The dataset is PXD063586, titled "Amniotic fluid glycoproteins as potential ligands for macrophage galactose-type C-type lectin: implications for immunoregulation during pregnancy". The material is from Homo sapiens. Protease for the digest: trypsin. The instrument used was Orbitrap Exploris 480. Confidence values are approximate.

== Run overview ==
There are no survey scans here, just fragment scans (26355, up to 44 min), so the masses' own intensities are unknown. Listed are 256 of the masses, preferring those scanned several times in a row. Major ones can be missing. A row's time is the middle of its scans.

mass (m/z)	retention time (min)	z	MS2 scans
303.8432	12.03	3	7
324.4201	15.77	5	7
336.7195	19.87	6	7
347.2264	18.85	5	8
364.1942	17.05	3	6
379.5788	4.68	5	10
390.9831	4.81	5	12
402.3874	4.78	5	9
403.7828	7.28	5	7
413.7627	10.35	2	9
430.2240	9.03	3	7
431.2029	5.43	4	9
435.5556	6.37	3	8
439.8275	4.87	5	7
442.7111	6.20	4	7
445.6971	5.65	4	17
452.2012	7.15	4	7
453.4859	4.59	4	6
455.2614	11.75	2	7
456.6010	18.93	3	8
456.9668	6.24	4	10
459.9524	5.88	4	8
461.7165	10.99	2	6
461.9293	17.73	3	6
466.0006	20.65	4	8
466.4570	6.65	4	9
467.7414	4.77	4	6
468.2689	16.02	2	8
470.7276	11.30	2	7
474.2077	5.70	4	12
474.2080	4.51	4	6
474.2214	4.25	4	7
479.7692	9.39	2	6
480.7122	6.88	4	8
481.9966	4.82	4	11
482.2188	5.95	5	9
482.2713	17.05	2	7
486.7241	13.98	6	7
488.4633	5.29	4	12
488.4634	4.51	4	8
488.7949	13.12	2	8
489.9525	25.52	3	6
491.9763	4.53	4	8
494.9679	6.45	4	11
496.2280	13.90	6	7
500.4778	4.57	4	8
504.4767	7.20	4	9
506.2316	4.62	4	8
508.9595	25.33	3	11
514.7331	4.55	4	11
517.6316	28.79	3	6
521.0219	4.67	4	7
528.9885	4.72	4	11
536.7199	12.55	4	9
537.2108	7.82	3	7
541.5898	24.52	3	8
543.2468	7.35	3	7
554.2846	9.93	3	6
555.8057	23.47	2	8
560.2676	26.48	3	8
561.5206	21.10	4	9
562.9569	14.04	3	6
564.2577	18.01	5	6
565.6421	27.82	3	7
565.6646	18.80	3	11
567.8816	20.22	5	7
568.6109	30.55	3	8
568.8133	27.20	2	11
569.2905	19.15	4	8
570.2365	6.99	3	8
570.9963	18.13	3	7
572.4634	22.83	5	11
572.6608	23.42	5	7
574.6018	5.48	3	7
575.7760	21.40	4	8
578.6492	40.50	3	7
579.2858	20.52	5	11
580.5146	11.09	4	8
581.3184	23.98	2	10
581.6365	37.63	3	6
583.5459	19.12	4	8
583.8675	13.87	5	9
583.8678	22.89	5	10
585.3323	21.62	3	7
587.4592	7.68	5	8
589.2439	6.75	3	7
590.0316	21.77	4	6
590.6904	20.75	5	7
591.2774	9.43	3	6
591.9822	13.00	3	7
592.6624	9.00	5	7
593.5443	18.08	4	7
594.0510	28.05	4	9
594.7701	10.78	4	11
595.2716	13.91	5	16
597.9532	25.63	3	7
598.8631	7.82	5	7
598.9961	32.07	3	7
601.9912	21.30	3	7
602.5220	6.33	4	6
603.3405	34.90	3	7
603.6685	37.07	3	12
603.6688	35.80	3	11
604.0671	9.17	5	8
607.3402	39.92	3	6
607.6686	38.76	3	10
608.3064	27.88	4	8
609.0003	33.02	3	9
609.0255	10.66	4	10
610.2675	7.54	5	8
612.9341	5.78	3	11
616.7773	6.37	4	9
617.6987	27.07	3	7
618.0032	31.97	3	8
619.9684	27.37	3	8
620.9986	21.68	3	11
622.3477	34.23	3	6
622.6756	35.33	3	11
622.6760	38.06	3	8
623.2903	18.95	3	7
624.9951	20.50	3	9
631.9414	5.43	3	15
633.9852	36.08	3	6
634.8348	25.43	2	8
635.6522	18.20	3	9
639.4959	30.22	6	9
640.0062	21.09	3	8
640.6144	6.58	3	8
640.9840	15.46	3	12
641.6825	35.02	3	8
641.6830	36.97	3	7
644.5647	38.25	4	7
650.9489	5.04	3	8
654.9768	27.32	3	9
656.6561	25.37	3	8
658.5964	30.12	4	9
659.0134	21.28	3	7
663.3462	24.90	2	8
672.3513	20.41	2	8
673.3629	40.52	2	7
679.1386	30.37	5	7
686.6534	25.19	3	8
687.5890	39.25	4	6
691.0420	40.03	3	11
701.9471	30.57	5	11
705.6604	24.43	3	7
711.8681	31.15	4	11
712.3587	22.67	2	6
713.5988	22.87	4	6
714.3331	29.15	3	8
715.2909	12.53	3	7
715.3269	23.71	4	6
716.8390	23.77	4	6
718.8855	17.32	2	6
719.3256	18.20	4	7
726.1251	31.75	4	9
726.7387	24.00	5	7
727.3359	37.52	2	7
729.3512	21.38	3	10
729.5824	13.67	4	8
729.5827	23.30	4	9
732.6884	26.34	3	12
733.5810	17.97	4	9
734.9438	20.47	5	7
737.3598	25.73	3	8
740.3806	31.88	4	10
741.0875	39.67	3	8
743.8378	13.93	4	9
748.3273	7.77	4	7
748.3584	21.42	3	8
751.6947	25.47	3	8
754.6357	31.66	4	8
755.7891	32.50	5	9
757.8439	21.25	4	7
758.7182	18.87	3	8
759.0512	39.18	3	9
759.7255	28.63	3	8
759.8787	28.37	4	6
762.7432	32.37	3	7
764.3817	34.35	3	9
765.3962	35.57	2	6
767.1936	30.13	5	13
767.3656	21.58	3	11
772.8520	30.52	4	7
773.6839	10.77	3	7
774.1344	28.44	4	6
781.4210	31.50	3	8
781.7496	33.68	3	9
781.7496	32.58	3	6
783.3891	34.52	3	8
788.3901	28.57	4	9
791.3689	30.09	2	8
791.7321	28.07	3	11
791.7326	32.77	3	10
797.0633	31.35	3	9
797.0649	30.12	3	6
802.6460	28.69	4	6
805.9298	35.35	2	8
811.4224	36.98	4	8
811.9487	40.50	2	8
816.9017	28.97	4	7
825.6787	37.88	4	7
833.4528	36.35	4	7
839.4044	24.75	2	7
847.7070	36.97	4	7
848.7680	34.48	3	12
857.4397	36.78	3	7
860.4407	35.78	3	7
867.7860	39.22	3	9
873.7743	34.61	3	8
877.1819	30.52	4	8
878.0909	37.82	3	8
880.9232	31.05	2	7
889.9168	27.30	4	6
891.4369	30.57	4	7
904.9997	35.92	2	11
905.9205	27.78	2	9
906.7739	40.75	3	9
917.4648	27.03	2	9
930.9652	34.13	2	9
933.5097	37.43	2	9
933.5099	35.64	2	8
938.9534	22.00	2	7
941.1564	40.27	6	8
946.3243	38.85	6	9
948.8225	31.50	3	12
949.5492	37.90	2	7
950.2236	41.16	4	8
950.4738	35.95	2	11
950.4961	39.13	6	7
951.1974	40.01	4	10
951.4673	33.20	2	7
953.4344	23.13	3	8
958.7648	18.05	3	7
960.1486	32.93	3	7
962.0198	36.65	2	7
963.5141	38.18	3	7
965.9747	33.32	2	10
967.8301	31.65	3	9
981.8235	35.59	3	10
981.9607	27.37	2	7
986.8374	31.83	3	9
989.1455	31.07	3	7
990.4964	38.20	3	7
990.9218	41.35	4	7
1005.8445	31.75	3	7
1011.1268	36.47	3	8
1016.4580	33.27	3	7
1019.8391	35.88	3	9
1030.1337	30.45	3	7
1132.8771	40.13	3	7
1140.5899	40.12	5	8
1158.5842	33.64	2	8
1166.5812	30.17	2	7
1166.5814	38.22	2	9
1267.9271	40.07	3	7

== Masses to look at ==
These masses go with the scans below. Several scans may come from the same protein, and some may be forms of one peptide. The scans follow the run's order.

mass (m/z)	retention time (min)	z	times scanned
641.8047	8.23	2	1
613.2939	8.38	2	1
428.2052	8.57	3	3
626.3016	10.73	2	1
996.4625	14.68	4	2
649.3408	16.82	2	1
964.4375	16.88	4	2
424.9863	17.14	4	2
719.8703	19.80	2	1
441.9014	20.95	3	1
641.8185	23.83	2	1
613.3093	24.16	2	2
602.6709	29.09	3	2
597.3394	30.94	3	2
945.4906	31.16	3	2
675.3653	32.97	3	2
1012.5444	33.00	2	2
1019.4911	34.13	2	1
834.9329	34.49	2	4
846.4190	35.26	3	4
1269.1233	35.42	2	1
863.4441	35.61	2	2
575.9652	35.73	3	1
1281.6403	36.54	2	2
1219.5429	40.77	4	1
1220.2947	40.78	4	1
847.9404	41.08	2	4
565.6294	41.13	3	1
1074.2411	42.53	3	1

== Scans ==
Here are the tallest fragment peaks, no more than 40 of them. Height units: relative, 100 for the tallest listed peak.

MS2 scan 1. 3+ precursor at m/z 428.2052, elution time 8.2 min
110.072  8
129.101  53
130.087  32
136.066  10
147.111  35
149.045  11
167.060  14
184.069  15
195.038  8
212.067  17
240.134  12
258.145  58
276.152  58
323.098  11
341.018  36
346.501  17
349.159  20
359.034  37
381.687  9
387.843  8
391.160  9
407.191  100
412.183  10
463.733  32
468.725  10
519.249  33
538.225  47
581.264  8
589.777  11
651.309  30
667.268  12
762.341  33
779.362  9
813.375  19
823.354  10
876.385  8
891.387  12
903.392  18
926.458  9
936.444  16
Possible peptides: {"NNQIDH[Carbamidomethyl]IDEK": 0.30, "NNQIDHID[Carbamidomethyl]EK": 0.05, "NNQID[Carbamidomethyl]HIDEK": 0.05}
The peaks do not settle the modification site.
Protein: Lumican (LUM, P51884), if the peptide is right
Interpreted peaks (top candidate): imm(H) (110.07) | y1-H2O+ (129.10) | y1-NH3+ (130.09) | y1+ (147.11) | b2-NH3+ (212.07) | y2-H2O+ (258.15) | y6++ (407.19) | y7++ (463.73) | y8-NH3++ (519.25) | internal DH[Carbamidomethyl]ID (538.23) | y6+ (813.38) | y7+ (926.46)

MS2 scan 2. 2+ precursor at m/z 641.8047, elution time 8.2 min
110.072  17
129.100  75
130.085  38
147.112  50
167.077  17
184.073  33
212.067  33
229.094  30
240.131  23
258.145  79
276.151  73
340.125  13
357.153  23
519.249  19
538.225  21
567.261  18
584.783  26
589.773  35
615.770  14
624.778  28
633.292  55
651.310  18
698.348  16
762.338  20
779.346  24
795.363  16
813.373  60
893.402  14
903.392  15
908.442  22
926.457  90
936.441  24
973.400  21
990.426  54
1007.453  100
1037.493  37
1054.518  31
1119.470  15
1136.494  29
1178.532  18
Possible peptides: {"NNQIDH[Carbamidomethyl]IDEK": 0.70}
Protein: Lumican (LUM, P51884), if the peptide is right
Interpreted peaks: imm(H) (110.07) | y1-NH3+ (130.09) | y1+ (147.11) | b2-NH3+ (212.07) | b2+ (229.09) | y2-H2O+ (258.15) | y2+ (276.15) | b3-NH3+ (340.13) | b3+ (357.15) | y8-NH3++ (519.25) | internal DH[Carbamidomethyl]ID (538.23) | y9++ (584.78) | prec-NH3++ (633.29) | y5+ (698.35) | b6+ (779.35) | y6-H2O+ (795.36) | y6+ (813.37) | y7-H2O+ (908.44) | y7+ (926.46) | b8-NH3+ (990.43) | b8+ (1007.45) | y8-NH3+ (1037.49) | y8+ (1054.52) | b9-NH3+ (1119.47) | b9+ (1136.49)

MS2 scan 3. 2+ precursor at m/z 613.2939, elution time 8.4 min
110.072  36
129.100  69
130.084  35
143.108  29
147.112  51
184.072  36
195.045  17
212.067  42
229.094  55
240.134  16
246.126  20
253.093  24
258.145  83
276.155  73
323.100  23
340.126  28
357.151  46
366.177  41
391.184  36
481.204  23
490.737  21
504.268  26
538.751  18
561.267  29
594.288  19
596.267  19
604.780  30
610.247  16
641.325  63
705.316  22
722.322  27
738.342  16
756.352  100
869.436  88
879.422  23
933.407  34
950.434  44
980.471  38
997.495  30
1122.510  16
Possible peptides: {"NNQIDHIDEK": 0.99}
Protein: Lumican (LUM, P51884)
Interpreted peaks: imm(H) (110.07) | y1-NH3+ (130.08) | y1+ (147.11) | b2-NH3+ (212.07) | b2+ (229.09) | internal DH (253.09) | y2-H2O+ (258.15) | y2+ (276.16) | b3-NH3+ (340.13) | b3+ (357.15) | internal IDH (366.18) | y3+ (391.18) | internal DHID (481.20) | y8-NH3++ (490.74) | y4+ (504.27) | prec-NH3++ (604.78) | y5+ (641.33) | b6+ (722.32) | y6-H2O+ (738.34) | y6+ (756.35) | y7+ (869.44) | b8-NH3+ (933.41) | b8+ (950.43) | y8-NH3+ (980.47) | y8+ (997.50)

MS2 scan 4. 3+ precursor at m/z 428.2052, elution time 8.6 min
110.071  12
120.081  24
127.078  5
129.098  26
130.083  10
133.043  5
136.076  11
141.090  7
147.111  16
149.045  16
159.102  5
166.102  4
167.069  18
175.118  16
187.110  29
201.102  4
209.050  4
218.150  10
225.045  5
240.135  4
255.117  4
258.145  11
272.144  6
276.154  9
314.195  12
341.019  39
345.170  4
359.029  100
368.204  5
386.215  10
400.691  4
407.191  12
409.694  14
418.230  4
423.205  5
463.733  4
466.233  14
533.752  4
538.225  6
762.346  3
Possible peptides: {"NNQIDH[Carbamidomethyl]IDEK": 0.25, "NNQIDHID[Carbamidomethyl]EK": 0.05, "NNQID[Carbamidomethyl]HIDEK": 0.05}
The peaks do not settle the modification site.
Protein: Lumican (LUM, P51884), if the peptide is right
Interpreted peaks (top candidate): imm(H) (110.07) | y1+ (147.11) | a2+ (201.10) | y2-H2O+ (258.15) | y2+ (276.15) | y6++ (407.19) | y7++ (463.73)

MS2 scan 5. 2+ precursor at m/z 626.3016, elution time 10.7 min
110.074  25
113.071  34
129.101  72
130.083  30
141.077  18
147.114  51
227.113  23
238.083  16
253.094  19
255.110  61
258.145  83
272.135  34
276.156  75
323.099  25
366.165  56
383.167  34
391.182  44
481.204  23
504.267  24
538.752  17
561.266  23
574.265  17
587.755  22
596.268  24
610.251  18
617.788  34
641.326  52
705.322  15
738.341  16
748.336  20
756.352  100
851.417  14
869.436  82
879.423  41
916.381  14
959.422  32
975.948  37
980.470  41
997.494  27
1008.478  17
Compared with scan 3, the neutral mass is about 26.02 Da heavier. Recurring here: that scan's y1+, y2+, y3+, y4+, y5+, y6+, y7+ and y8+. Shifted by that mass: scan 3's b2+ to 255.11, b3+ to 383.17, b6+ to 748.34.
Possible peptides: {"[Delta:H(2)C(2)]-NNQIDHIDEK": 0.90}
Protein: Lumican (LUM, P51884)
Interpreted peaks: imm(H) (110.07) | a1+ (113.07) | y1-H2O+ (129.10) | y1+ (147.11) | a2+ (227.11) | b2-NH3+ (238.08) | internal DH (253.09) | b2+ (255.11) | y2-H2O+ (258.15) | y2+ (276.16) | b3+ (383.17) | y3+ (391.18) | internal DHID (481.20) | y4+ (504.27) | prec-NH3++ (617.79) | y5+ (641.33) | y6-H2O+ (738.34) | b6+ (748.34) | y6+ (756.35) | y7+ (869.44) | b8-NH3+ (959.42) | y8-NH3+ (980.47) | y8+ (997.49)

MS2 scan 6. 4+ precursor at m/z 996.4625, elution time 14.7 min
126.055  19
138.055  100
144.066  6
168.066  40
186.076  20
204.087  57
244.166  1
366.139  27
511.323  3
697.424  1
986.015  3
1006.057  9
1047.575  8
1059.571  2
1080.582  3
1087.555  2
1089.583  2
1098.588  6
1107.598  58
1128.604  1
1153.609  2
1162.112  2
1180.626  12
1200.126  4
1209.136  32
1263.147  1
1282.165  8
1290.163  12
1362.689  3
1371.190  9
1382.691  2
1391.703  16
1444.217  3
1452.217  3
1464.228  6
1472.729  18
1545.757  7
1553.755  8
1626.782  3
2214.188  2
Possible peptides: unassigned

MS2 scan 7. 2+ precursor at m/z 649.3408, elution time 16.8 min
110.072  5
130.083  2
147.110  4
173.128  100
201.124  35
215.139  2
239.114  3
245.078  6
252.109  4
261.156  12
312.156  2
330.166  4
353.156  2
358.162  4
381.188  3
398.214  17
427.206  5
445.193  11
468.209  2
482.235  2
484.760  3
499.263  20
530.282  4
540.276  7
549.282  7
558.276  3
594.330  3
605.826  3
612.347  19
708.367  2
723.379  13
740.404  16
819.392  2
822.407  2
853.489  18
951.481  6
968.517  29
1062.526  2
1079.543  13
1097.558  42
Possible peptides: {"SLEDLQLTHNK": 0.99}
Protein: Lumican (LUM, P51884)
Interpreted peaks: imm(H) (110.07) | y1+ (147.11) | a2+ (173.13) | b2+ (201.12) | internal LT (215.14) | internal TH (239.11) | internal ED (245.08) | internal HN (252.11) | y2+ (261.16) | b3-H2O+ (312.16) | b3+ (330.17) | internal THN (353.16) | internal LED (358.16) | y3-NH3+ (381.19) | y3+ (398.21) | b4+ (445.19) | y4-NH3+ (482.24) | y8++ (484.76) | y4+ (499.26) | a5+ (530.28) | y9++ (549.28) | b5+ (558.28) | y5-H2O+ (594.33) | y10++ (605.83) | y5+ (612.35) | y6-NH3+ (723.38) | y6+ (740.40) | y7+ (853.49) | y8-NH3+ (951.48) | y8+ (968.52) | y9-H2O+ (1079.54) | y9+ (1097.56)

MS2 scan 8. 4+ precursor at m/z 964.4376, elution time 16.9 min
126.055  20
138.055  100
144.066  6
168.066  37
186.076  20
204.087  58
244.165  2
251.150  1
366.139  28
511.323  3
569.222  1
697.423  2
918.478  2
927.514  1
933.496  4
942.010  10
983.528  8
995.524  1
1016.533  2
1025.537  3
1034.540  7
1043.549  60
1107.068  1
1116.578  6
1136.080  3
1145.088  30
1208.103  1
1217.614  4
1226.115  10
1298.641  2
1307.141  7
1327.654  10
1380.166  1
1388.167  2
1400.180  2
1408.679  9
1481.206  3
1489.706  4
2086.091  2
Possible peptides: {"LHINHNN[Glycan:HexNAc5Hex5Fuc1]LTESVGPLPK": 0.90}
Protein: Lumican (LUM, P51884)
Interpreted peaks: HexNAc fragment oxonium (138.06) | HexNAc fragment oxonium (144.07) | HexNAc-2H2O oxonium (168.07) | HexNAc-H2O oxonium (186.08) | HexNAc oxonium (204.09) | y2+ (244.17) | b2+ (251.15) | HexHexNAc oxonium (366.14) | y5+ (511.32) | y7+ (697.42) | y9+ (927.51) | Y0++ (942.01) | Y1++ (1043.55) | Y1+Fuc++ (1116.58) | Y2++ (1145.09) | Y3++ (1226.12) | Y4++ (1307.14) | Y5++ (1388.17) | Y1+ (2086.09)

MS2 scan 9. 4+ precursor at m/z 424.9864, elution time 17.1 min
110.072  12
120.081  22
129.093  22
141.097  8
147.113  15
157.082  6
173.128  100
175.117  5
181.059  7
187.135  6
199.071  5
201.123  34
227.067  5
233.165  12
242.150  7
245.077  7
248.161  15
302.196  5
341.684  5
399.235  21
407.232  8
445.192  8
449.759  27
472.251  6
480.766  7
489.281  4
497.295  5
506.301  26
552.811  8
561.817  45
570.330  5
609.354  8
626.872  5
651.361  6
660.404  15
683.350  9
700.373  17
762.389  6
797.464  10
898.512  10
Relative to scan 7, this peptide measures about 399.25 Da heavier. Shared peaks include that scan's b2+, b4+ and y1+. Moved by the same mass: that scan's y2+ to 660.40 (y5+ here), y3+ to 797.46 (y6+ here), y4+ to 898.51 (y7+ here).
Possible peptides: {"SLEDLQLTHNK[Carbamidomethyl]ITK": 0.65, "SLEDLQLTH[Carbamidomethyl]NKITK": 0.05}
The peaks do not settle the modification site.
Protein: Lumican (LUM, P51884), if the peptide is right
Interpreted peaks (top candidate): imm(H) (110.07) | y1+ (147.11) | a2+ (173.13) | b2+ (201.12) | internal ED-H2O (227.07) | internal LQ (242.15) | internal ED (245.08) | y2+ (248.16) | y6++ (399.24) | b4+ (445.19) | y7++ (449.76) | y8-H2O++ (497.30) | y8++ (506.30) | y9-NH3++ (561.82) | y9++ (570.33) | y10++ (626.87) | y5+ (660.40) | y6+ (797.46) | y7+ (898.51)

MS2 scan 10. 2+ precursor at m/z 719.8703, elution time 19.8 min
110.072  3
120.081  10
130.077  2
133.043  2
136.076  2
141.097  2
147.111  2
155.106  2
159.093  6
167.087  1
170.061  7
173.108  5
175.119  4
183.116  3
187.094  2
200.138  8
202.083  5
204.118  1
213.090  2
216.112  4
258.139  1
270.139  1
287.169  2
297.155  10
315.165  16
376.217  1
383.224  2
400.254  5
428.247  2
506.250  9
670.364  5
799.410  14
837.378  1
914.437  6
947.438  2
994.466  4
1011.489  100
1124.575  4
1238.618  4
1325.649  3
Possible peptides: {"ISNIPDEYFK[Carbamidomethyl]R": 0.70}
Protein: Lumican (LUM, P51884), if the peptide is right
Interpreted peaks: imm(F) (120.08) | imm(Y) (136.08) | y1+ (175.12) | internal SN (202.08) | a3+ (287.17) | b3-H2O+ (297.16) | b3+ (315.17) | a4+ (400.25) | b4+ (428.25) | y7++ (506.25) | y4+ (670.36) | y5+ (799.41) | internal PDEYFK[Carbamidomethyl] (837.38) | y6+ (914.44) | y7-NH3+ (994.47) | y7+ (1011.49) | y8+ (1124.58) | y9+ (1238.62) | y10+ (1325.65)

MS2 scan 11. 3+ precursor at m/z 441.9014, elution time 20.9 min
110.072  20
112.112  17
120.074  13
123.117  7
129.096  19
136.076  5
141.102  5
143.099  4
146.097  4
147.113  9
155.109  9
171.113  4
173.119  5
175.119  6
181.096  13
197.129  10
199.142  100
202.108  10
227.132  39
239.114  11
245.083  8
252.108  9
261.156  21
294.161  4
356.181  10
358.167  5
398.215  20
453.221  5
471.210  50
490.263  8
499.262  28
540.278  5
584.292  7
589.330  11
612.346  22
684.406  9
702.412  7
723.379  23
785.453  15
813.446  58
Against scan 7, the neutral mass is about 26.02 Da heavier. Recurring here: that scan's y1+, y2+, y3+, y4+ and y5+. Shifted by that mass: scan 7's b3+ to 356.18, b4+ to 471.21, b5+ to 584.29.
Possible peptides: {"[Delta:H(2)C(2)]-SLEDLQLTHNK": 0.90}
Protein: Lumican (LUM, P51884)
Interpreted peaks: imm(H) (110.07) | y1+ (147.11) | a2+ (199.14) | internal TH (239.11) | internal HN (252.11) | y2+ (261.16) | b3+ (356.18) | y3+ (398.22) | b4+ (471.21) | y4+ (499.26) | y9-H2O++ (540.28) | b5+ (584.29) | y5+ (612.35) | y6-NH3+ (723.38)

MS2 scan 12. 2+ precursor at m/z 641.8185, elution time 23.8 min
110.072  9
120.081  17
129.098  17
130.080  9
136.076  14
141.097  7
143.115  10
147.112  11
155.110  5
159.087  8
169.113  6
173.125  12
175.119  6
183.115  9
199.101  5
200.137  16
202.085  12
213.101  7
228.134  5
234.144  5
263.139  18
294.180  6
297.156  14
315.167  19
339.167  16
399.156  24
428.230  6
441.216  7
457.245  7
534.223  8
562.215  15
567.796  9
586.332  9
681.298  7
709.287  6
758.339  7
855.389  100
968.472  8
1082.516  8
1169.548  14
Possible peptides: {"ISNIPDE[Carbamidomethyl]YFK": 0.45, "ISNIPD[Carbamidomethyl]EYFK": 0.30}
The peaks do not settle the modification site.
Protein: Lumican (LUM, P51884), if the peptide is right
Interpreted peaks (top candidate): imm(F) (120.08) | imm(Y) (136.08) | y1+ (147.11) | b2-H2O+ (183.12) | internal NI (228.13) | y2+ (294.18) | b3-H2O+ (297.16) | b3+ (315.17) | y3+ (457.25) | internal PDE[Carbamidomethyl]Y (562.22) | internal PDE[Carbamidomethyl]YF (709.29) | y5+ (758.34) | y6+ (855.39) | y7+ (968.47) | y8+ (1082.52) | y9+ (1169.55)

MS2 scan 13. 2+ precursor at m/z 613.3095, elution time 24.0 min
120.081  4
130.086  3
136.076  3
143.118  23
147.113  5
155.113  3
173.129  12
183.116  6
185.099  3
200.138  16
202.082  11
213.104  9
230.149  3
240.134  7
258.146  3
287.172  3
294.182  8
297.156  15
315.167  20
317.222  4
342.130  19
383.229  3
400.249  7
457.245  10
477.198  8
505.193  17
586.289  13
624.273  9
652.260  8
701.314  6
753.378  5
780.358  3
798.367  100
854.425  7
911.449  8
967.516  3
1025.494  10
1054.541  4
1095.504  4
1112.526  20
Possible peptides: {"ISNIPDEYFK": 0.99}
Protein: Lumican (LUM, P51884)
Interpreted peaks: imm(F) (120.08) | y1-NH3+ (130.09) | imm(Y) (136.08) | y1+ (147.11) | a2+ (173.13) | internal SN (202.08) | a3+ (287.17) | y2+ (294.18) | b3-H2O+ (297.16) | b3+ (315.17) | internal PDE (342.13) | y3+ (457.25) | internal PDEY (505.19) | y4+ (586.29) | internal PDEYF (652.26) | y5+ (701.31) | y6-H2O+ (780.36) | y6+ (798.37) | y7+ (911.45) | y8+ (1025.49) | y9-NH3+ (1095.50) | y9+ (1112.53)

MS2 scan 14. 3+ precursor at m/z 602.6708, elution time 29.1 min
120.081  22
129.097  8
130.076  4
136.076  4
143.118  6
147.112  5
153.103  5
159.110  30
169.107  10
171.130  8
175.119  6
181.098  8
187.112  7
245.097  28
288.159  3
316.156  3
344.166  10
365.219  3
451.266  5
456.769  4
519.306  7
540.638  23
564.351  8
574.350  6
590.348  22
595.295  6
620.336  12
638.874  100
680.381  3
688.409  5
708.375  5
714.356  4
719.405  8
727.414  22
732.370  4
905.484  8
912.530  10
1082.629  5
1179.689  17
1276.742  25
Possible peptides: {"SVPM[Oxidation]VPPGIK[Carbamidomethyl]YLYLR": 0.90}
Protein: Lumican (LUM, P51884)
Interpreted peaks: imm(Y) (136.08) | a2+ (159.11) | y1+ (175.12) | internal PM[Oxidation] (245.10) | internal VPM[Oxidation] (344.17) | internal PPGI (365.22) | y3+ (451.27) | y6++ (456.77) | y13+++ (540.64) | y4+ (564.35) | y9++ (590.35) | internal PM[Oxidation]VPPG (595.30) | y10++ (638.87) | y11++ (688.41) | y5+ (727.41) | y6+ (912.53) | y8+ (1082.63) | y9+ (1179.69) | y10+ (1276.74)

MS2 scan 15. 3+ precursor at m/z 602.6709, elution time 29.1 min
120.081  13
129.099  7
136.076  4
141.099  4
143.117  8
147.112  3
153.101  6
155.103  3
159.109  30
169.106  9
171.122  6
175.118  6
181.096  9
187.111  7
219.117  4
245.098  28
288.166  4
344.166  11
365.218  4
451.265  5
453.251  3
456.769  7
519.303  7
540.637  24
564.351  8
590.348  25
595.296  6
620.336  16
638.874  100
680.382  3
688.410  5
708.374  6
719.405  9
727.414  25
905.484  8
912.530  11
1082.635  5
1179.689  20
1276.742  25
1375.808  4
The same precursor as scan 14 and at about the same time. Recurring here: scan 14's y6++, y8+, y9+, y9++, y10+, y10++, y11++ and y13+++.
Possible peptides: {"SVPM[Oxidation]VPPGIK[Carbamidomethyl]YLYLR": 0.90}
Protein: Lumican (LUM, P51884)
Interpreted peaks: imm(Y) (136.08) | y1+ (175.12) | internal PM[Oxidation] (245.10) | internal VPM[Oxidation] (344.17) | internal PPGI (365.22) | y3+ (451.27) | y6++ (456.77) | y13+++ (540.64) | y4+ (564.35) | y9++ (590.35) | y10++ (638.87) | y11++ (688.41) | y5+ (727.41) | y6+ (912.53) | y8+ (1082.64) | y9+ (1179.69) | y10+ (1276.74) | y11+ (1375.81)

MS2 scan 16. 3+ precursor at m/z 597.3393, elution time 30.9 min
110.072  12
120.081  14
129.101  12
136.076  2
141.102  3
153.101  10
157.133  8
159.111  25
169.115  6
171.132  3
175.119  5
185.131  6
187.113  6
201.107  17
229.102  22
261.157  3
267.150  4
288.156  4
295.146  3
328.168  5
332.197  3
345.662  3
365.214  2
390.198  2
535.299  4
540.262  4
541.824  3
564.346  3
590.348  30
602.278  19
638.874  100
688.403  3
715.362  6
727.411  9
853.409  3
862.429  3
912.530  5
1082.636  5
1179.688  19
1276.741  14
Relative to scan 14, the neutral mass is about 15.99 Da lighter. Shared peaks include scan 14's y5+, y6+, y8+, y9+, y9++, y10+, y10++ and y11++.
Possible peptides: {"SVPMVPPGIK[Carbamidomethyl]YLYLR": 0.90}
Protein: Lumican (LUM, P51884)
Interpreted peaks: imm(Y) (136.08) | a2+ (159.11) | y1+ (175.12) | internal PM-CO (201.11) | internal PM (229.10) | internal VPM (328.17) | y8++ (541.82) | y4+ (564.35) | y9++ (590.35) | y10++ (638.87) | y11++ (688.40) | y5+ (727.41) | y6+ (912.53) | y8+ (1082.64) | y9+ (1179.69) | y10+ (1276.74)

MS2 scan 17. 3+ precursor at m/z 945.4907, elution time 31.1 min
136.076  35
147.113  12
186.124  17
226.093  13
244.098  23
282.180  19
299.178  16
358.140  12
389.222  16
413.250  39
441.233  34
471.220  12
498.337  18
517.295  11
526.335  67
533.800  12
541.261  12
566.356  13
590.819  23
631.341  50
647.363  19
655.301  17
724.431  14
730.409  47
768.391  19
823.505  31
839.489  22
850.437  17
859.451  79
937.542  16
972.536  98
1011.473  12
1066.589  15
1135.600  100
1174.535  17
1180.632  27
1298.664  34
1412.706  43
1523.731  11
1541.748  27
Possible peptides: {"[Carbamidomethyl]-LKNIPTVNENLENYYLEVNQLEK": 0.45, "LK[Carbamidomethyl]NIPTVNENLENYYLEVNQLEK": 0.30}
The peaks do not settle the modification site.
Protein: Lumican (LUM, P51884), if the peptide is right
Interpreted peaks (top candidate): imm(Y) (136.08) | y1+ (147.11) | b2-NH3+ (282.18) | b3+ (413.25) | internal NENL (471.22) | a4+ (498.34) | y4+ (517.30) | b4+ (526.34) | b9++ (533.80) | internal PTVNE (541.26) | b10++ (590.82) | y5+ (631.34) | b11++ (647.36) | internal PTVNEN (655.30) | b6+ (724.43) | y6+ (730.41) | b7+ (823.51) | b14++ (850.44) | y7+ (859.45) | b8+ (937.54) | y8+ (972.54) | b9+ (1066.59) | y9+ (1135.60) | b10+ (1180.63) | y10+ (1298.66) | y11+ (1412.71) | y12-H2O+ (1523.73) | y12+ (1541.75)

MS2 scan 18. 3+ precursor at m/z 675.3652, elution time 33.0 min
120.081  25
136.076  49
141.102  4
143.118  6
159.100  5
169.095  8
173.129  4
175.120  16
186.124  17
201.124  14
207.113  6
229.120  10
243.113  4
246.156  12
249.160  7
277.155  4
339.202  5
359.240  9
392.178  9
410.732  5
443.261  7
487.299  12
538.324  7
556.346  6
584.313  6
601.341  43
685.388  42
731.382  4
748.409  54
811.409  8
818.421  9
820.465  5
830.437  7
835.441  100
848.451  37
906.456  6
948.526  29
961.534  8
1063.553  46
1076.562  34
Possible peptides: {"[Carbamidomethyl]-GLKSLEYLDLSFNQIAR": 0.50, "GLK[Carbamidomethyl]SLEYLDLSFNQIAR": 0.25}
The peaks do not settle the modification site.
Protein: Lumican (LUM, P51884), if the peptide is right
Interpreted peaks (top candidate): imm(F) (120.08) | imm(Y) (136.08) | internal SL-CO (173.13) | y1+ (175.12) | internal SL (201.12) | internal LD (229.12) | y2+ (246.16) | internal YL-CO (249.16) | internal YL (277.16) | b3-NH3+ (339.20) | y3+ (359.24) | b4+ (443.26) | y4+ (487.30) | b5+ (556.35) | y5-NH3+ (584.31) | y5+ (601.34) | b6+ (685.39) | y6-NH3+ (731.38) | y6+ (748.41) | y7-NH3+ (818.42) | b7-H2O+ (830.44) | y7+ (835.44) | b7+ (848.45) | y8+ (948.53) | b8+ (961.53) | y9+ (1063.55) | b9+ (1076.56)

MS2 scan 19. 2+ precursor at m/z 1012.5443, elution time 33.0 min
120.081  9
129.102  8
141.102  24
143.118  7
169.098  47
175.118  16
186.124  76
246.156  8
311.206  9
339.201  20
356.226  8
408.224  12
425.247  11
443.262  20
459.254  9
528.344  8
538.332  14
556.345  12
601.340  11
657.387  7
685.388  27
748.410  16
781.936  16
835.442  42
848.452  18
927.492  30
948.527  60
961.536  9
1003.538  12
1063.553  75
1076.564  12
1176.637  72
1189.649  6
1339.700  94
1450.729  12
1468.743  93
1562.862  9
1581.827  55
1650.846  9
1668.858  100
Possible peptides: {"GLK[Carbamidomethyl]SLEYLDLSFNQIAR": 0.70}
Protein: Lumican (LUM, P51884), if the peptide is right
Interpreted peaks: imm(F) (120.08) | a2+ (143.12) | y1+ (175.12) | y2+ (246.16) | b3-NH3+ (339.20) | b3+ (356.23) | b4-H2O+ (425.25) | b4+ (443.26) | b5-H2O+ (538.33) | b5+ (556.35) | y5+ (601.34) | b6+ (685.39) | y6+ (748.41) | y7+ (835.44) | b7+ (848.45) | y15++ (927.49) | y8+ (948.53) | b8+ (961.54) | prec-H2O++ (1003.54) | y9+ (1063.55) | b9+ (1076.56) | y10+ (1176.64) | b10+ (1189.65) | y11+ (1339.70) | y12-H2O+ (1450.73) | y12+ (1468.74) | y13+ (1581.83) | y14-H2O+ (1650.85) | y14+ (1668.86)

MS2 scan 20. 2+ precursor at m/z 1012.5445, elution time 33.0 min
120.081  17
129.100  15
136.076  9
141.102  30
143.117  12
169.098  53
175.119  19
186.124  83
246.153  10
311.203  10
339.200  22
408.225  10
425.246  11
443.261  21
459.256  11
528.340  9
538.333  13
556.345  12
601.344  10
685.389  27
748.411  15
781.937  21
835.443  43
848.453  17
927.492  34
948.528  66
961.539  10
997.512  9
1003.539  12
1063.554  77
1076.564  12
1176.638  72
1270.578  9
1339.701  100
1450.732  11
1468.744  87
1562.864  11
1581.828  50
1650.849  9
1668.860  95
Possible peptides: {"GLK[Carbamidomethyl]SLEYLDLSFNQIAR": 0.85, "[Carbamidomethyl]-GLKSLEYLDLSFNQIAR": 0.05}
The peaks do not settle the modification site.
Protein: Lumican (LUM, P51884)
Interpreted peaks (top candidate): imm(F) (120.08) | imm(Y) (136.08) | a2+ (143.12) | y1+ (175.12) | y2+ (246.15) | b3-NH3+ (339.20) | b4+ (443.26) | b5-H2O+ (538.33) | b5+ (556.35) | y5+ (601.34) | b6+ (685.39) | y6+ (748.41) | y7+ (835.44) | b7+ (848.45) | y15++ (927.49) | y8+ (948.53) | b8+ (961.54) | prec-H2O++ (1003.54) | y9+ (1063.55) | b9+ (1076.56) | y10+ (1176.64) | y11+ (1339.70) | y12-H2O+ (1450.73) | y12+ (1468.74) | y13+ (1581.83) | y14-H2O+ (1650.85) | y14+ (1668.86)

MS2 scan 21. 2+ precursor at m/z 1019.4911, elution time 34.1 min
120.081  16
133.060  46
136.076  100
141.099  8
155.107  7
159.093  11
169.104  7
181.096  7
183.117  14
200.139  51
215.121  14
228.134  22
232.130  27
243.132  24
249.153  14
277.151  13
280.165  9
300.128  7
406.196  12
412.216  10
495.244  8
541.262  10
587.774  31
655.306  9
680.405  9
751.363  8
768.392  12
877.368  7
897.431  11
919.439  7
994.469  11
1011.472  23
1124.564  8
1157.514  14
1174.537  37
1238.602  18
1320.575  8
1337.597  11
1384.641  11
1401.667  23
Possible peptides: {"NIPTVNENLENYYLEVN": 0.90}
Protein: Lumican (LUM, P51884)
Interpreted peaks: y1+ (133.06) | imm(Y) (136.08) | a2+ (200.14) | b2+ (228.13) | y2+ (232.13) | internal LE (243.13) | internal YLE (406.20) | internal PTVNE (541.26) | internal PTVNEN (655.31) | b7-NH3+ (751.36) | b7+ (768.39) | b10+ (1124.56) | b11+ (1238.60) | b12-NH3+ (1384.64) | b12+ (1401.67)

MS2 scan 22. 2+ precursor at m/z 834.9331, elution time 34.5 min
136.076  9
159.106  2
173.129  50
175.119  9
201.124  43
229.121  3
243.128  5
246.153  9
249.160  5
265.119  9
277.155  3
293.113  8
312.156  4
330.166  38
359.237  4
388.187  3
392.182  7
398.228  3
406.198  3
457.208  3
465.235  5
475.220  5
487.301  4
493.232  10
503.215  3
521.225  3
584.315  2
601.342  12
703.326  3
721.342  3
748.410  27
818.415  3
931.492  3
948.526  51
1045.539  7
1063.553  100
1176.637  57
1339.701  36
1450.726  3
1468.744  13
Compared with scan 20, this peptide measures about 355.22 Da lighter. Shared peaks include that scan's y2+, y5+, y6+, y8+, y9+, y10+, y11+ and y12+. Shifted by that mass: that scan's b5+ to 201.12 (b2+ here), b6+ to 330.17 (b3+ here), b7+ to 493.23 (b4+ here), b9+ to 721.34 (b6+ here).
Possible peptides: {"SLEYLDLSFNQIAR": 0.99}
Protein: Lumican (LUM, P51884)
Interpreted peaks: imm(Y) (136.08) | a2+ (173.13) | y1+ (175.12) | b2+ (201.12) | internal LD (229.12) | y2+ (246.15) | internal YL-CO (249.16) | internal EY-CO (265.12) | internal YL (277.16) | internal EY (293.11) | b3-H2O+ (312.16) | b3+ (330.17) | y3+ (359.24) | internal LEY-H2O (388.19) | internal YLD (392.18) | internal LEY (406.20) | a4+ (465.24) | b4-H2O+ (475.22) | y4+ (487.30) | b4+ (493.23) | internal EYLD (521.23) | y5-NH3+ (584.32) | y5+ (601.34) | b6-H2O+ (703.33) | b6+ (721.34) | y6+ (748.41) | y7-NH3+ (818.42) | y8-NH3+ (931.49) | y8+ (948.53) | y9-H2O+ (1045.54) | y9+ (1063.55) | y10+ (1176.64) | y11+ (1339.70) | y12-H2O+ (1450.73) | y12+ (1468.74)

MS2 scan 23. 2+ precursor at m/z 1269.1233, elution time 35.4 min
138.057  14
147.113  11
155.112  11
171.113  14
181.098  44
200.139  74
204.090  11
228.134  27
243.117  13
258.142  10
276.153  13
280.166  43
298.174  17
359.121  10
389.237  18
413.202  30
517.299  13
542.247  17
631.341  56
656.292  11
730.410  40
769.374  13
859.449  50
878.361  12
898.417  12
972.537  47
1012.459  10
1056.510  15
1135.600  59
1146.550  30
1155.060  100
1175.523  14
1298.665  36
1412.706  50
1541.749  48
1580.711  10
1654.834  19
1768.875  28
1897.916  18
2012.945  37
Possible peptides: {"NIPTVN[Deamidated]ENLENYYLEVNQLEK": 0.99}
Protein: Lumican (LUM, P51884)
Interpreted peaks: y1+ (147.11) | a2+ (200.14) | b2+ (228.13) | y2-H2O+ (258.14) | y2+ (276.15) | internal PTV-H2O (280.17) | internal PTV (298.17) | internal N[Deamidated]EN (359.12) | y3+ (389.24) | internal PTVN[Deamidated] (413.20) | y4+ (517.30) | internal PTVN[Deamidated]E (542.25) | y5+ (631.34) | internal PTVN[Deamidated]EN (656.29) | y6+ (730.41) | b7+ (769.37) | y7+ (859.45) | y8+ (972.54) | y17++ (1056.51) | y9+ (1135.60) | y19-H2O++ (1146.55) | y10+ (1298.67) | y11+ (1412.71) | y12+ (1541.75) | y13+ (1654.83) | y14+ (1768.88) | y15+ (1897.92) | y16+ (2012.95)

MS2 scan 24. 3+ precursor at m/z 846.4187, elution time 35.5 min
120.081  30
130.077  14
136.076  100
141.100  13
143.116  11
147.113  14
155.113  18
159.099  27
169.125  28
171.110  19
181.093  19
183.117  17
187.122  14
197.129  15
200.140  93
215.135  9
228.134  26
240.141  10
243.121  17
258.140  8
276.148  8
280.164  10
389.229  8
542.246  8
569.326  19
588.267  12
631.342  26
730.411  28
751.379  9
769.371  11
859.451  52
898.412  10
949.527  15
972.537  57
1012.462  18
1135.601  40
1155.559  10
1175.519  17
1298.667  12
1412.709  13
Same neutral mass as scan 23, at another charge and at about the same time. Recurring here: scan 23's y1+, y5+, y6+, y7+, y8+, y9+, y10+ and y11+.
Possible peptides: {"NIPTVN[Deamidated]ENLENYYLEVNQLEK": 0.80, "NIPTVNEN[Deamidated]LENYYLEVNQLEK": 0.10}
The peaks do not settle the modification site.
Protein: Lumican (LUM, P51884)
Interpreted peaks (top candidate): imm(Y) (136.08) | y1+ (147.11) | a2+ (200.14) | b2+ (228.13) | internal PTVN[Deamidated]E (542.25) | y5+ (631.34) | y6+ (730.41) | b7+ (769.37) | y7+ (859.45) | y8+ (972.54) | y9+ (1135.60) | y19++ (1155.56) | y10+ (1298.67) | y11+ (1412.71)

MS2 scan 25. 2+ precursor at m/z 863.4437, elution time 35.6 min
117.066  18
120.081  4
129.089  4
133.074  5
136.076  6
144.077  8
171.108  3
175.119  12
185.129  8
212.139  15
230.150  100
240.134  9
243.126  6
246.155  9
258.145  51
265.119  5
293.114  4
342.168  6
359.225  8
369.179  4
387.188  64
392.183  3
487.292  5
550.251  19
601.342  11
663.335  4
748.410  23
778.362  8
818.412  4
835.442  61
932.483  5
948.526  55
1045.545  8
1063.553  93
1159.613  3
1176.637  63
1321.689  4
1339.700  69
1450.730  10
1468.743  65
Compared with scan 22, the neutral mass is about 57.02 Da heavier. The peaks in common include scan 22's y2+, y5+, y6+, y8+, y9+, y10+, y11+ and y12+. Moved by the same mass: that scan's b2+ to 258.15, b3+ to 387.19, b4+ to 550.25, b6+ to 778.36.
Possible peptides: {"[Carbamidomethyl]-SLEYLDLSFNQIAR": 0.65}
Protein: Lumican (LUM, P51884), if the peptide is right
Interpreted peaks: a1+ (117.07) | imm(F) (120.08) | imm(Y) (136.08) | y1+ (175.12) | internal IA (185.13) | a2+ (230.15) | b2-H2O+ (240.13) | y2+ (246.16) | b2+ (258.15) | internal EY-CO (265.12) | internal EY (293.11) | b3-H2O+ (369.18) | b3+ (387.19) | internal YLD (392.18) | b4+ (550.25) | y5+ (601.34) | b5+ (663.34) | y6+ (748.41) | b6+ (778.36) | y7-NH3+ (818.41) | y7+ (835.44) | y8+ (948.53) | y9-H2O+ (1045.55) | y9+ (1063.55) | y10-NH3+ (1159.61) | y10+ (1176.64) | y11-H2O+ (1321.69) | y11+ (1339.70) | y12-H2O+ (1450.73) | y12+ (1468.74)

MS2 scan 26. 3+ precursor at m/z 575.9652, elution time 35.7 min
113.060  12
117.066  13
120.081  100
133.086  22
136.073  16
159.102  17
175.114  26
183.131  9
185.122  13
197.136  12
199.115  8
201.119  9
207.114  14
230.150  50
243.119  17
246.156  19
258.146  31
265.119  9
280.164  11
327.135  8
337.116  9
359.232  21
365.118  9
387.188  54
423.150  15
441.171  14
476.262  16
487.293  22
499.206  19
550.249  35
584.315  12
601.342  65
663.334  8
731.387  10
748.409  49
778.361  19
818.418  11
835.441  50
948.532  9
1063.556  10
Relative to scan 22, this peptide measures about 57.02 Da heavier. Shared peaks include that scan's y2+, y4+, y5+, y6+, y8+ and y9+. Shifted by that mass: scan 22's b2+ to 258.15, b3+ to 387.19, b4+ to 550.25, b6+ to 778.36.
Possible peptides: {"[Carbamidomethyl]-SLEYLDLSFNQIAR": 0.70}
Protein: Lumican (LUM, P51884), if the peptide is right
Interpreted peaks: a1+ (117.07) | imm(F) (120.08) | imm(Y) (136.07) | a2+ (230.15) | y2+ (246.16) | b2+ (258.15) | b3+ (387.19) | y4+ (487.29) | b4+ (550.25) | y5-NH3+ (584.32) | y5+ (601.34) | b5+ (663.33) | y6-NH3+ (731.39) | y6+ (748.41) | b6+ (778.36) | y7-NH3+ (818.42) | y7+ (835.44) | y8+ (948.53) | y9+ (1063.56)

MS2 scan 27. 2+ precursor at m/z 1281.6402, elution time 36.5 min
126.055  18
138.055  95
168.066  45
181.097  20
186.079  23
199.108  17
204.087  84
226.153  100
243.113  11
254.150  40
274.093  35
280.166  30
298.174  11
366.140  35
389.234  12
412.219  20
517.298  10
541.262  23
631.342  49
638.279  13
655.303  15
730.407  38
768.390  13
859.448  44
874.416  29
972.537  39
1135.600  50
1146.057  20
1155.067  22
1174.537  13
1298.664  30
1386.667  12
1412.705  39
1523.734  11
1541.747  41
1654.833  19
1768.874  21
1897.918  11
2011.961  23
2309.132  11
Compared with scan 23, this peptide measures about 25.03 Da heavier. Shared peaks include that scan's y8+, y9+, y10+, y11+, y12+, y13+, y14+ and y15+.
Possible peptides: {"[Delta:H(2)C(2)]-NIPTVNENLENYYLEVNQLEK": 0.70}
Protein: Lumican (LUM, P51884), if the peptide is right
Interpreted peaks: internal PT-H2O (181.10) | internal PT (199.11) | a2+ (226.15) | b2+ (254.15) | internal PTV-H2O (280.17) | internal PTV (298.17) | internal PTVN (412.22) | y4+ (517.30) | internal PTVNE (541.26) | y5+ (631.34) | internal PTVNEN (655.30) | y6+ (730.41) | y7+ (859.45) | y8+ (972.54) | y9+ (1135.60) | y19-H2O++ (1146.06) | y19++ (1155.07) | y10+ (1298.66) | y11+ (1412.71) | y12-H2O+ (1523.73) | y12+ (1541.75) | y13+ (1654.83) | y14+ (1768.87) | y15+ (1897.92) | y16+ (2011.96) | y19+ (2309.13)

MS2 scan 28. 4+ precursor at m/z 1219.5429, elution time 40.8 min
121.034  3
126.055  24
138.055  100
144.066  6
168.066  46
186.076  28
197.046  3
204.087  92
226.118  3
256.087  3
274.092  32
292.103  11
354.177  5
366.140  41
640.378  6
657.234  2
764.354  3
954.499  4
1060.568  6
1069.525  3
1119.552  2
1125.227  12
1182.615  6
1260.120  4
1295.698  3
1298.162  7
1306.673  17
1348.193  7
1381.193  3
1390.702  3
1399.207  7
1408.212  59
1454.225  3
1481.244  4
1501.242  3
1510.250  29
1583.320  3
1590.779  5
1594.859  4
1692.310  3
Possible peptides: {"AFEN[Glycan:HexNAc5Hex5Fuc1NeuAc1]VTDLQWLILDHNLLENSK": 0.90}
Protein: Lumican (LUM, P51884)
Interpreted peaks: HexNAc fragment oxonium (138.06) | HexNAc fragment oxonium (144.07) | HexNAc-2H2O oxonium (168.07) | HexNAc-H2O oxonium (186.08) | HexNAc oxonium (204.09) | NeuAc-H2O oxonium (274.09) | NeuAc oxonium (292.10) | HexHexNAc oxonium (366.14) | HexHexNAcNeuAc oxonium (657.23) | y8+ (954.50) | y9+ (1069.53) | y10+ (1182.62) | y11+ (1295.70) | Y0++ (1306.67) | Y1++ (1408.21) | Y1+Fuc++ (1481.24) | Y3++ (1590.78) | y13+ (1594.86)

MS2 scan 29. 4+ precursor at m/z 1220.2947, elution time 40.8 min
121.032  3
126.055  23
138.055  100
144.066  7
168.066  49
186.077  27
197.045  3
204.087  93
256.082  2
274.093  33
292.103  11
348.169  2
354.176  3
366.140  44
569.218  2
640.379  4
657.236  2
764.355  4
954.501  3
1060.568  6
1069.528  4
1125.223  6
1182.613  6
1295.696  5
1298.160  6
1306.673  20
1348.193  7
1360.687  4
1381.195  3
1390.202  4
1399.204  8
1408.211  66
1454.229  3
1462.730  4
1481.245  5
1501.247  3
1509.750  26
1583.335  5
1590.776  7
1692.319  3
Possible peptides: no peptide assigned

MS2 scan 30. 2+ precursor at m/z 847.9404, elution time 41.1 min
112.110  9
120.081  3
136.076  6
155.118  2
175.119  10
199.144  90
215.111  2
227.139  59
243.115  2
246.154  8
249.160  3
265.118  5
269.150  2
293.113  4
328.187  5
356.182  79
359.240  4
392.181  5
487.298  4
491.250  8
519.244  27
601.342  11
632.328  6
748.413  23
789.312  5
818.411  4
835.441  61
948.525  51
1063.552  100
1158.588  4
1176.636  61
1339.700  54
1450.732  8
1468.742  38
Against scan 22, this peptide measures about 26.01 Da heavier. Shared peaks include that scan's y4+, y5+, y6+, y8+, y9+, y10+, y11+ and y12+. Shifted by that mass: that scan's b2+ to 227.14, b3+ to 356.18, b4+ to 519.24.
Possible peptides: {"[Delta:H(2)C(2)]-SLEYLDLSFNQIAR": 0.70}
Protein: Lumican (LUM, P51884), if the peptide is right
Interpreted peaks: imm(F) (120.08) | imm(Y) (136.08) | y1+ (175.12) | a2+ (199.14) | b2+ (227.14) | y2+ (246.15) | internal EY-CO (265.12) | internal EY (293.11) | a3+ (328.19) | b3+ (356.18) | y3+ (359.24) | internal YLD (392.18) | y4+ (487.30) | a4+ (491.25) | b4+ (519.24) | y5+ (601.34) | b5+ (632.33) | y6+ (748.41) | y7-NH3+ (818.41) | y7+ (835.44) | y8+ (948.53) | y9+ (1063.55) | y10+ (1176.64) | y11+ (1339.70) | y12-H2O+ (1450.73) | y12+ (1468.74)

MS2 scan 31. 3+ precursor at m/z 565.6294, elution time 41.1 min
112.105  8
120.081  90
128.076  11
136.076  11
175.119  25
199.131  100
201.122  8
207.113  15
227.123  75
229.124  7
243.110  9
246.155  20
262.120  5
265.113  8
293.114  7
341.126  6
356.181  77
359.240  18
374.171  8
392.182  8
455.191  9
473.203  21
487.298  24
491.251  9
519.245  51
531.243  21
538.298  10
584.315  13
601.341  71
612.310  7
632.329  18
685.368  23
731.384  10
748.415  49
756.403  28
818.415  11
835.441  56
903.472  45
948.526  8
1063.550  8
Against scan 22, the neutral mass is about 26.01 Da heavier. Shared peaks include scan 22's y1+, y2+, y3+, y4+, y5+, y6+, y8+ and y9+. Shifted by that mass: that scan's b3+ to 356.18, b4+ to 519.25.
Possible peptides: {"[Delta:H(2)C(2)]-SLEYLDLSFNQIAR": 0.90}
Protein: Lumican (LUM, P51884)
Interpreted peaks: imm(F) (120.08) | imm(Y) (136.08) | y1+ (175.12) | internal LS (201.12) | internal NQ (243.11) | y2+ (246.16) | internal FN (262.12) | internal EY (293.11) | b3+ (356.18) | y3+ (359.24) | internal YLD (392.18) | y4+ (487.30) | a4+ (491.25) | b4+ (519.25) | y5-NH3+ (584.32) | y5+ (601.34) | b5+ (632.33) | y6-NH3+ (731.38) | y6+ (748.42) | y7-NH3+ (818.42) | y7+ (835.44) | y8+ (948.53) | y9+ (1063.55)

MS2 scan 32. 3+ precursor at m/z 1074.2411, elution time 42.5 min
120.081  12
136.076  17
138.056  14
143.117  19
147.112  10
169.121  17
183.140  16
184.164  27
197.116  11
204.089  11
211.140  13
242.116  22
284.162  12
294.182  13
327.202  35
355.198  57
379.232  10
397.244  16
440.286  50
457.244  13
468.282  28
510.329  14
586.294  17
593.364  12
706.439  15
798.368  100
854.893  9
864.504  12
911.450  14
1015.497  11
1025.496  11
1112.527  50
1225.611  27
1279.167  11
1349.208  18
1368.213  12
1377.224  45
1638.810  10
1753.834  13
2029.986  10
Compared with scan 13, the neutral mass is about 1995.10 Da heavier. Shared peaks include that scan's y1+, y2+, y3+, y6+, y7+, y8+ and y9+.
Possible peptides: {"LPSGLPVSLLTLYLDNNK[Carbamidomethyl]ISNIPDEYFK": 0.70}
Protein: Lumican (LUM, P51884), if the peptide is right
Interpreted peaks: imm(F) (120.08) | imm(Y) (136.08) | y1+ (147.11) | internal PVS (284.16) | y2+ (294.18) | a4+ (327.20) | b4+ (355.20) | internal LPVS (397.24) | a5+ (440.29) | y3+ (457.24) | b5+ (468.28) | internal PVSLL (510.33) | y6+ (798.37) | y7+ (911.45) | y16++ (1015.50) | y8+ (1025.50) | y9+ (1112.53) | y10+ (1225.61) | y21++ (1279.17) | y23-H2O++ (1368.21) | y23++ (1377.22) | y13+ (1638.81) | y14+ (1753.83) | y16+ (2029.99)

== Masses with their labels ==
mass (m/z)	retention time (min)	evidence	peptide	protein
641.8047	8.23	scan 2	NNQIDH[Carbamidomethyl]IDEK (uncertain)	LUM, if the peptide is right
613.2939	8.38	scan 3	NNQIDHIDEK	LUM
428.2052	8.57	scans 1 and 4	NNQIDH[Carbamidomethyl]IDEK (only a guess)	LUM, if the peptide is right
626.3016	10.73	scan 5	[Delta:H(2)C(2)]-NNQIDHIDEK	LUM
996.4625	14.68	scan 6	unknown	-
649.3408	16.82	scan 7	SLEDLQLTHNK	LUM
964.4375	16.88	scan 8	LHINHNN[Glycan:HexNAc5Hex5Fuc1]LTESVGPLPK	LUM
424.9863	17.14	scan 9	SLEDLQLTHNK[Carbamidomethyl]ITK (uncertain)	LUM, if the peptide is right
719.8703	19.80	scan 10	ISNIPDEYFK[Carbamidomethyl]R (uncertain)	LUM, if the peptide is right
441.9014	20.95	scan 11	[Delta:H(2)C(2)]-SLEDLQLTHNK	LUM
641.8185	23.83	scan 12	ISNIPDE[Carbamidomethyl]YFK (only a guess)	LUM, if the peptide is right
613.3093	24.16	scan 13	ISNIPDEYFK	LUM
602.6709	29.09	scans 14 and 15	SVPM[Oxidation]VPPGIK[Carbamidomethyl]YLYLR	LUM
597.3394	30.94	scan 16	SVPMVPPGIK[Carbamidomethyl]YLYLR	LUM
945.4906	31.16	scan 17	[Carbamidomethyl]-LKNIPTVNENLENYYLEVNQLEK (only a guess)	LUM, if the peptide is right
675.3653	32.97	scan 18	[Carbamidomethyl]-GLKSLEYLDLSFNQIAR (only a guess)	LUM, if the peptide is right
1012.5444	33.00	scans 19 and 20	GLK[Carbamidomethyl]SLEYLDLSFNQIAR (site uncertain)	LUM
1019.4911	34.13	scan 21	NIPTVNENLENYYLEVN	LUM
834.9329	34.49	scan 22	SLEYLDLSFNQIAR	LUM
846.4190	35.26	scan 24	NIPTVN[Deamidated]ENLENYYLEVNQLEK (site uncertain)	LUM
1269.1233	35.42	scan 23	NIPTVN[Deamidated]ENLENYYLEVNQLEK	LUM
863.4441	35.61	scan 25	[Carbamidomethyl]-SLEYLDLSFNQIAR (uncertain)	LUM, if the peptide is right
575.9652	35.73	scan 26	[Carbamidomethyl]-SLEYLDLSFNQIAR (uncertain)	LUM, if the peptide is right
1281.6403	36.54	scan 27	[Delta:H(2)C(2)]-NIPTVNENLENYYLEVNQLEK (uncertain)	LUM, if the peptide is right
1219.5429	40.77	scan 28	AFEN[Glycan:HexNAc5Hex5Fuc1NeuAc1]VTDLQWLILDHNLLENSK	LUM
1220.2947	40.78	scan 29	unknown	-
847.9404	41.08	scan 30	[Delta:H(2)C(2)]-SLEYLDLSFNQIAR (uncertain)	LUM, if the peptide is right
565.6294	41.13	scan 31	[Delta:H(2)C(2)]-SLEYLDLSFNQIAR	LUM
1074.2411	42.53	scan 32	LPSGLPVSLLTLYLDNNK[Carbamidomethyl]ISNIPDEYFK (uncertain)	LUM, if the peptide is right

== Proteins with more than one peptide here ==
- Scans 3, 5, 7, 8, 11, 13, 14, 15, 16, 20, 21, 22, 23, 24, 28 and 31: 10 peptides of Lumican (LUM, P51884). These scans cover residues 60-106, 121-148, 182-198, 217-226 and 268-288 of its 338 residues. Scans 1, 2, 4, 9, 10, 12, 17, 18, 19, 25, 26, 27, 30 and 32 may belong here too.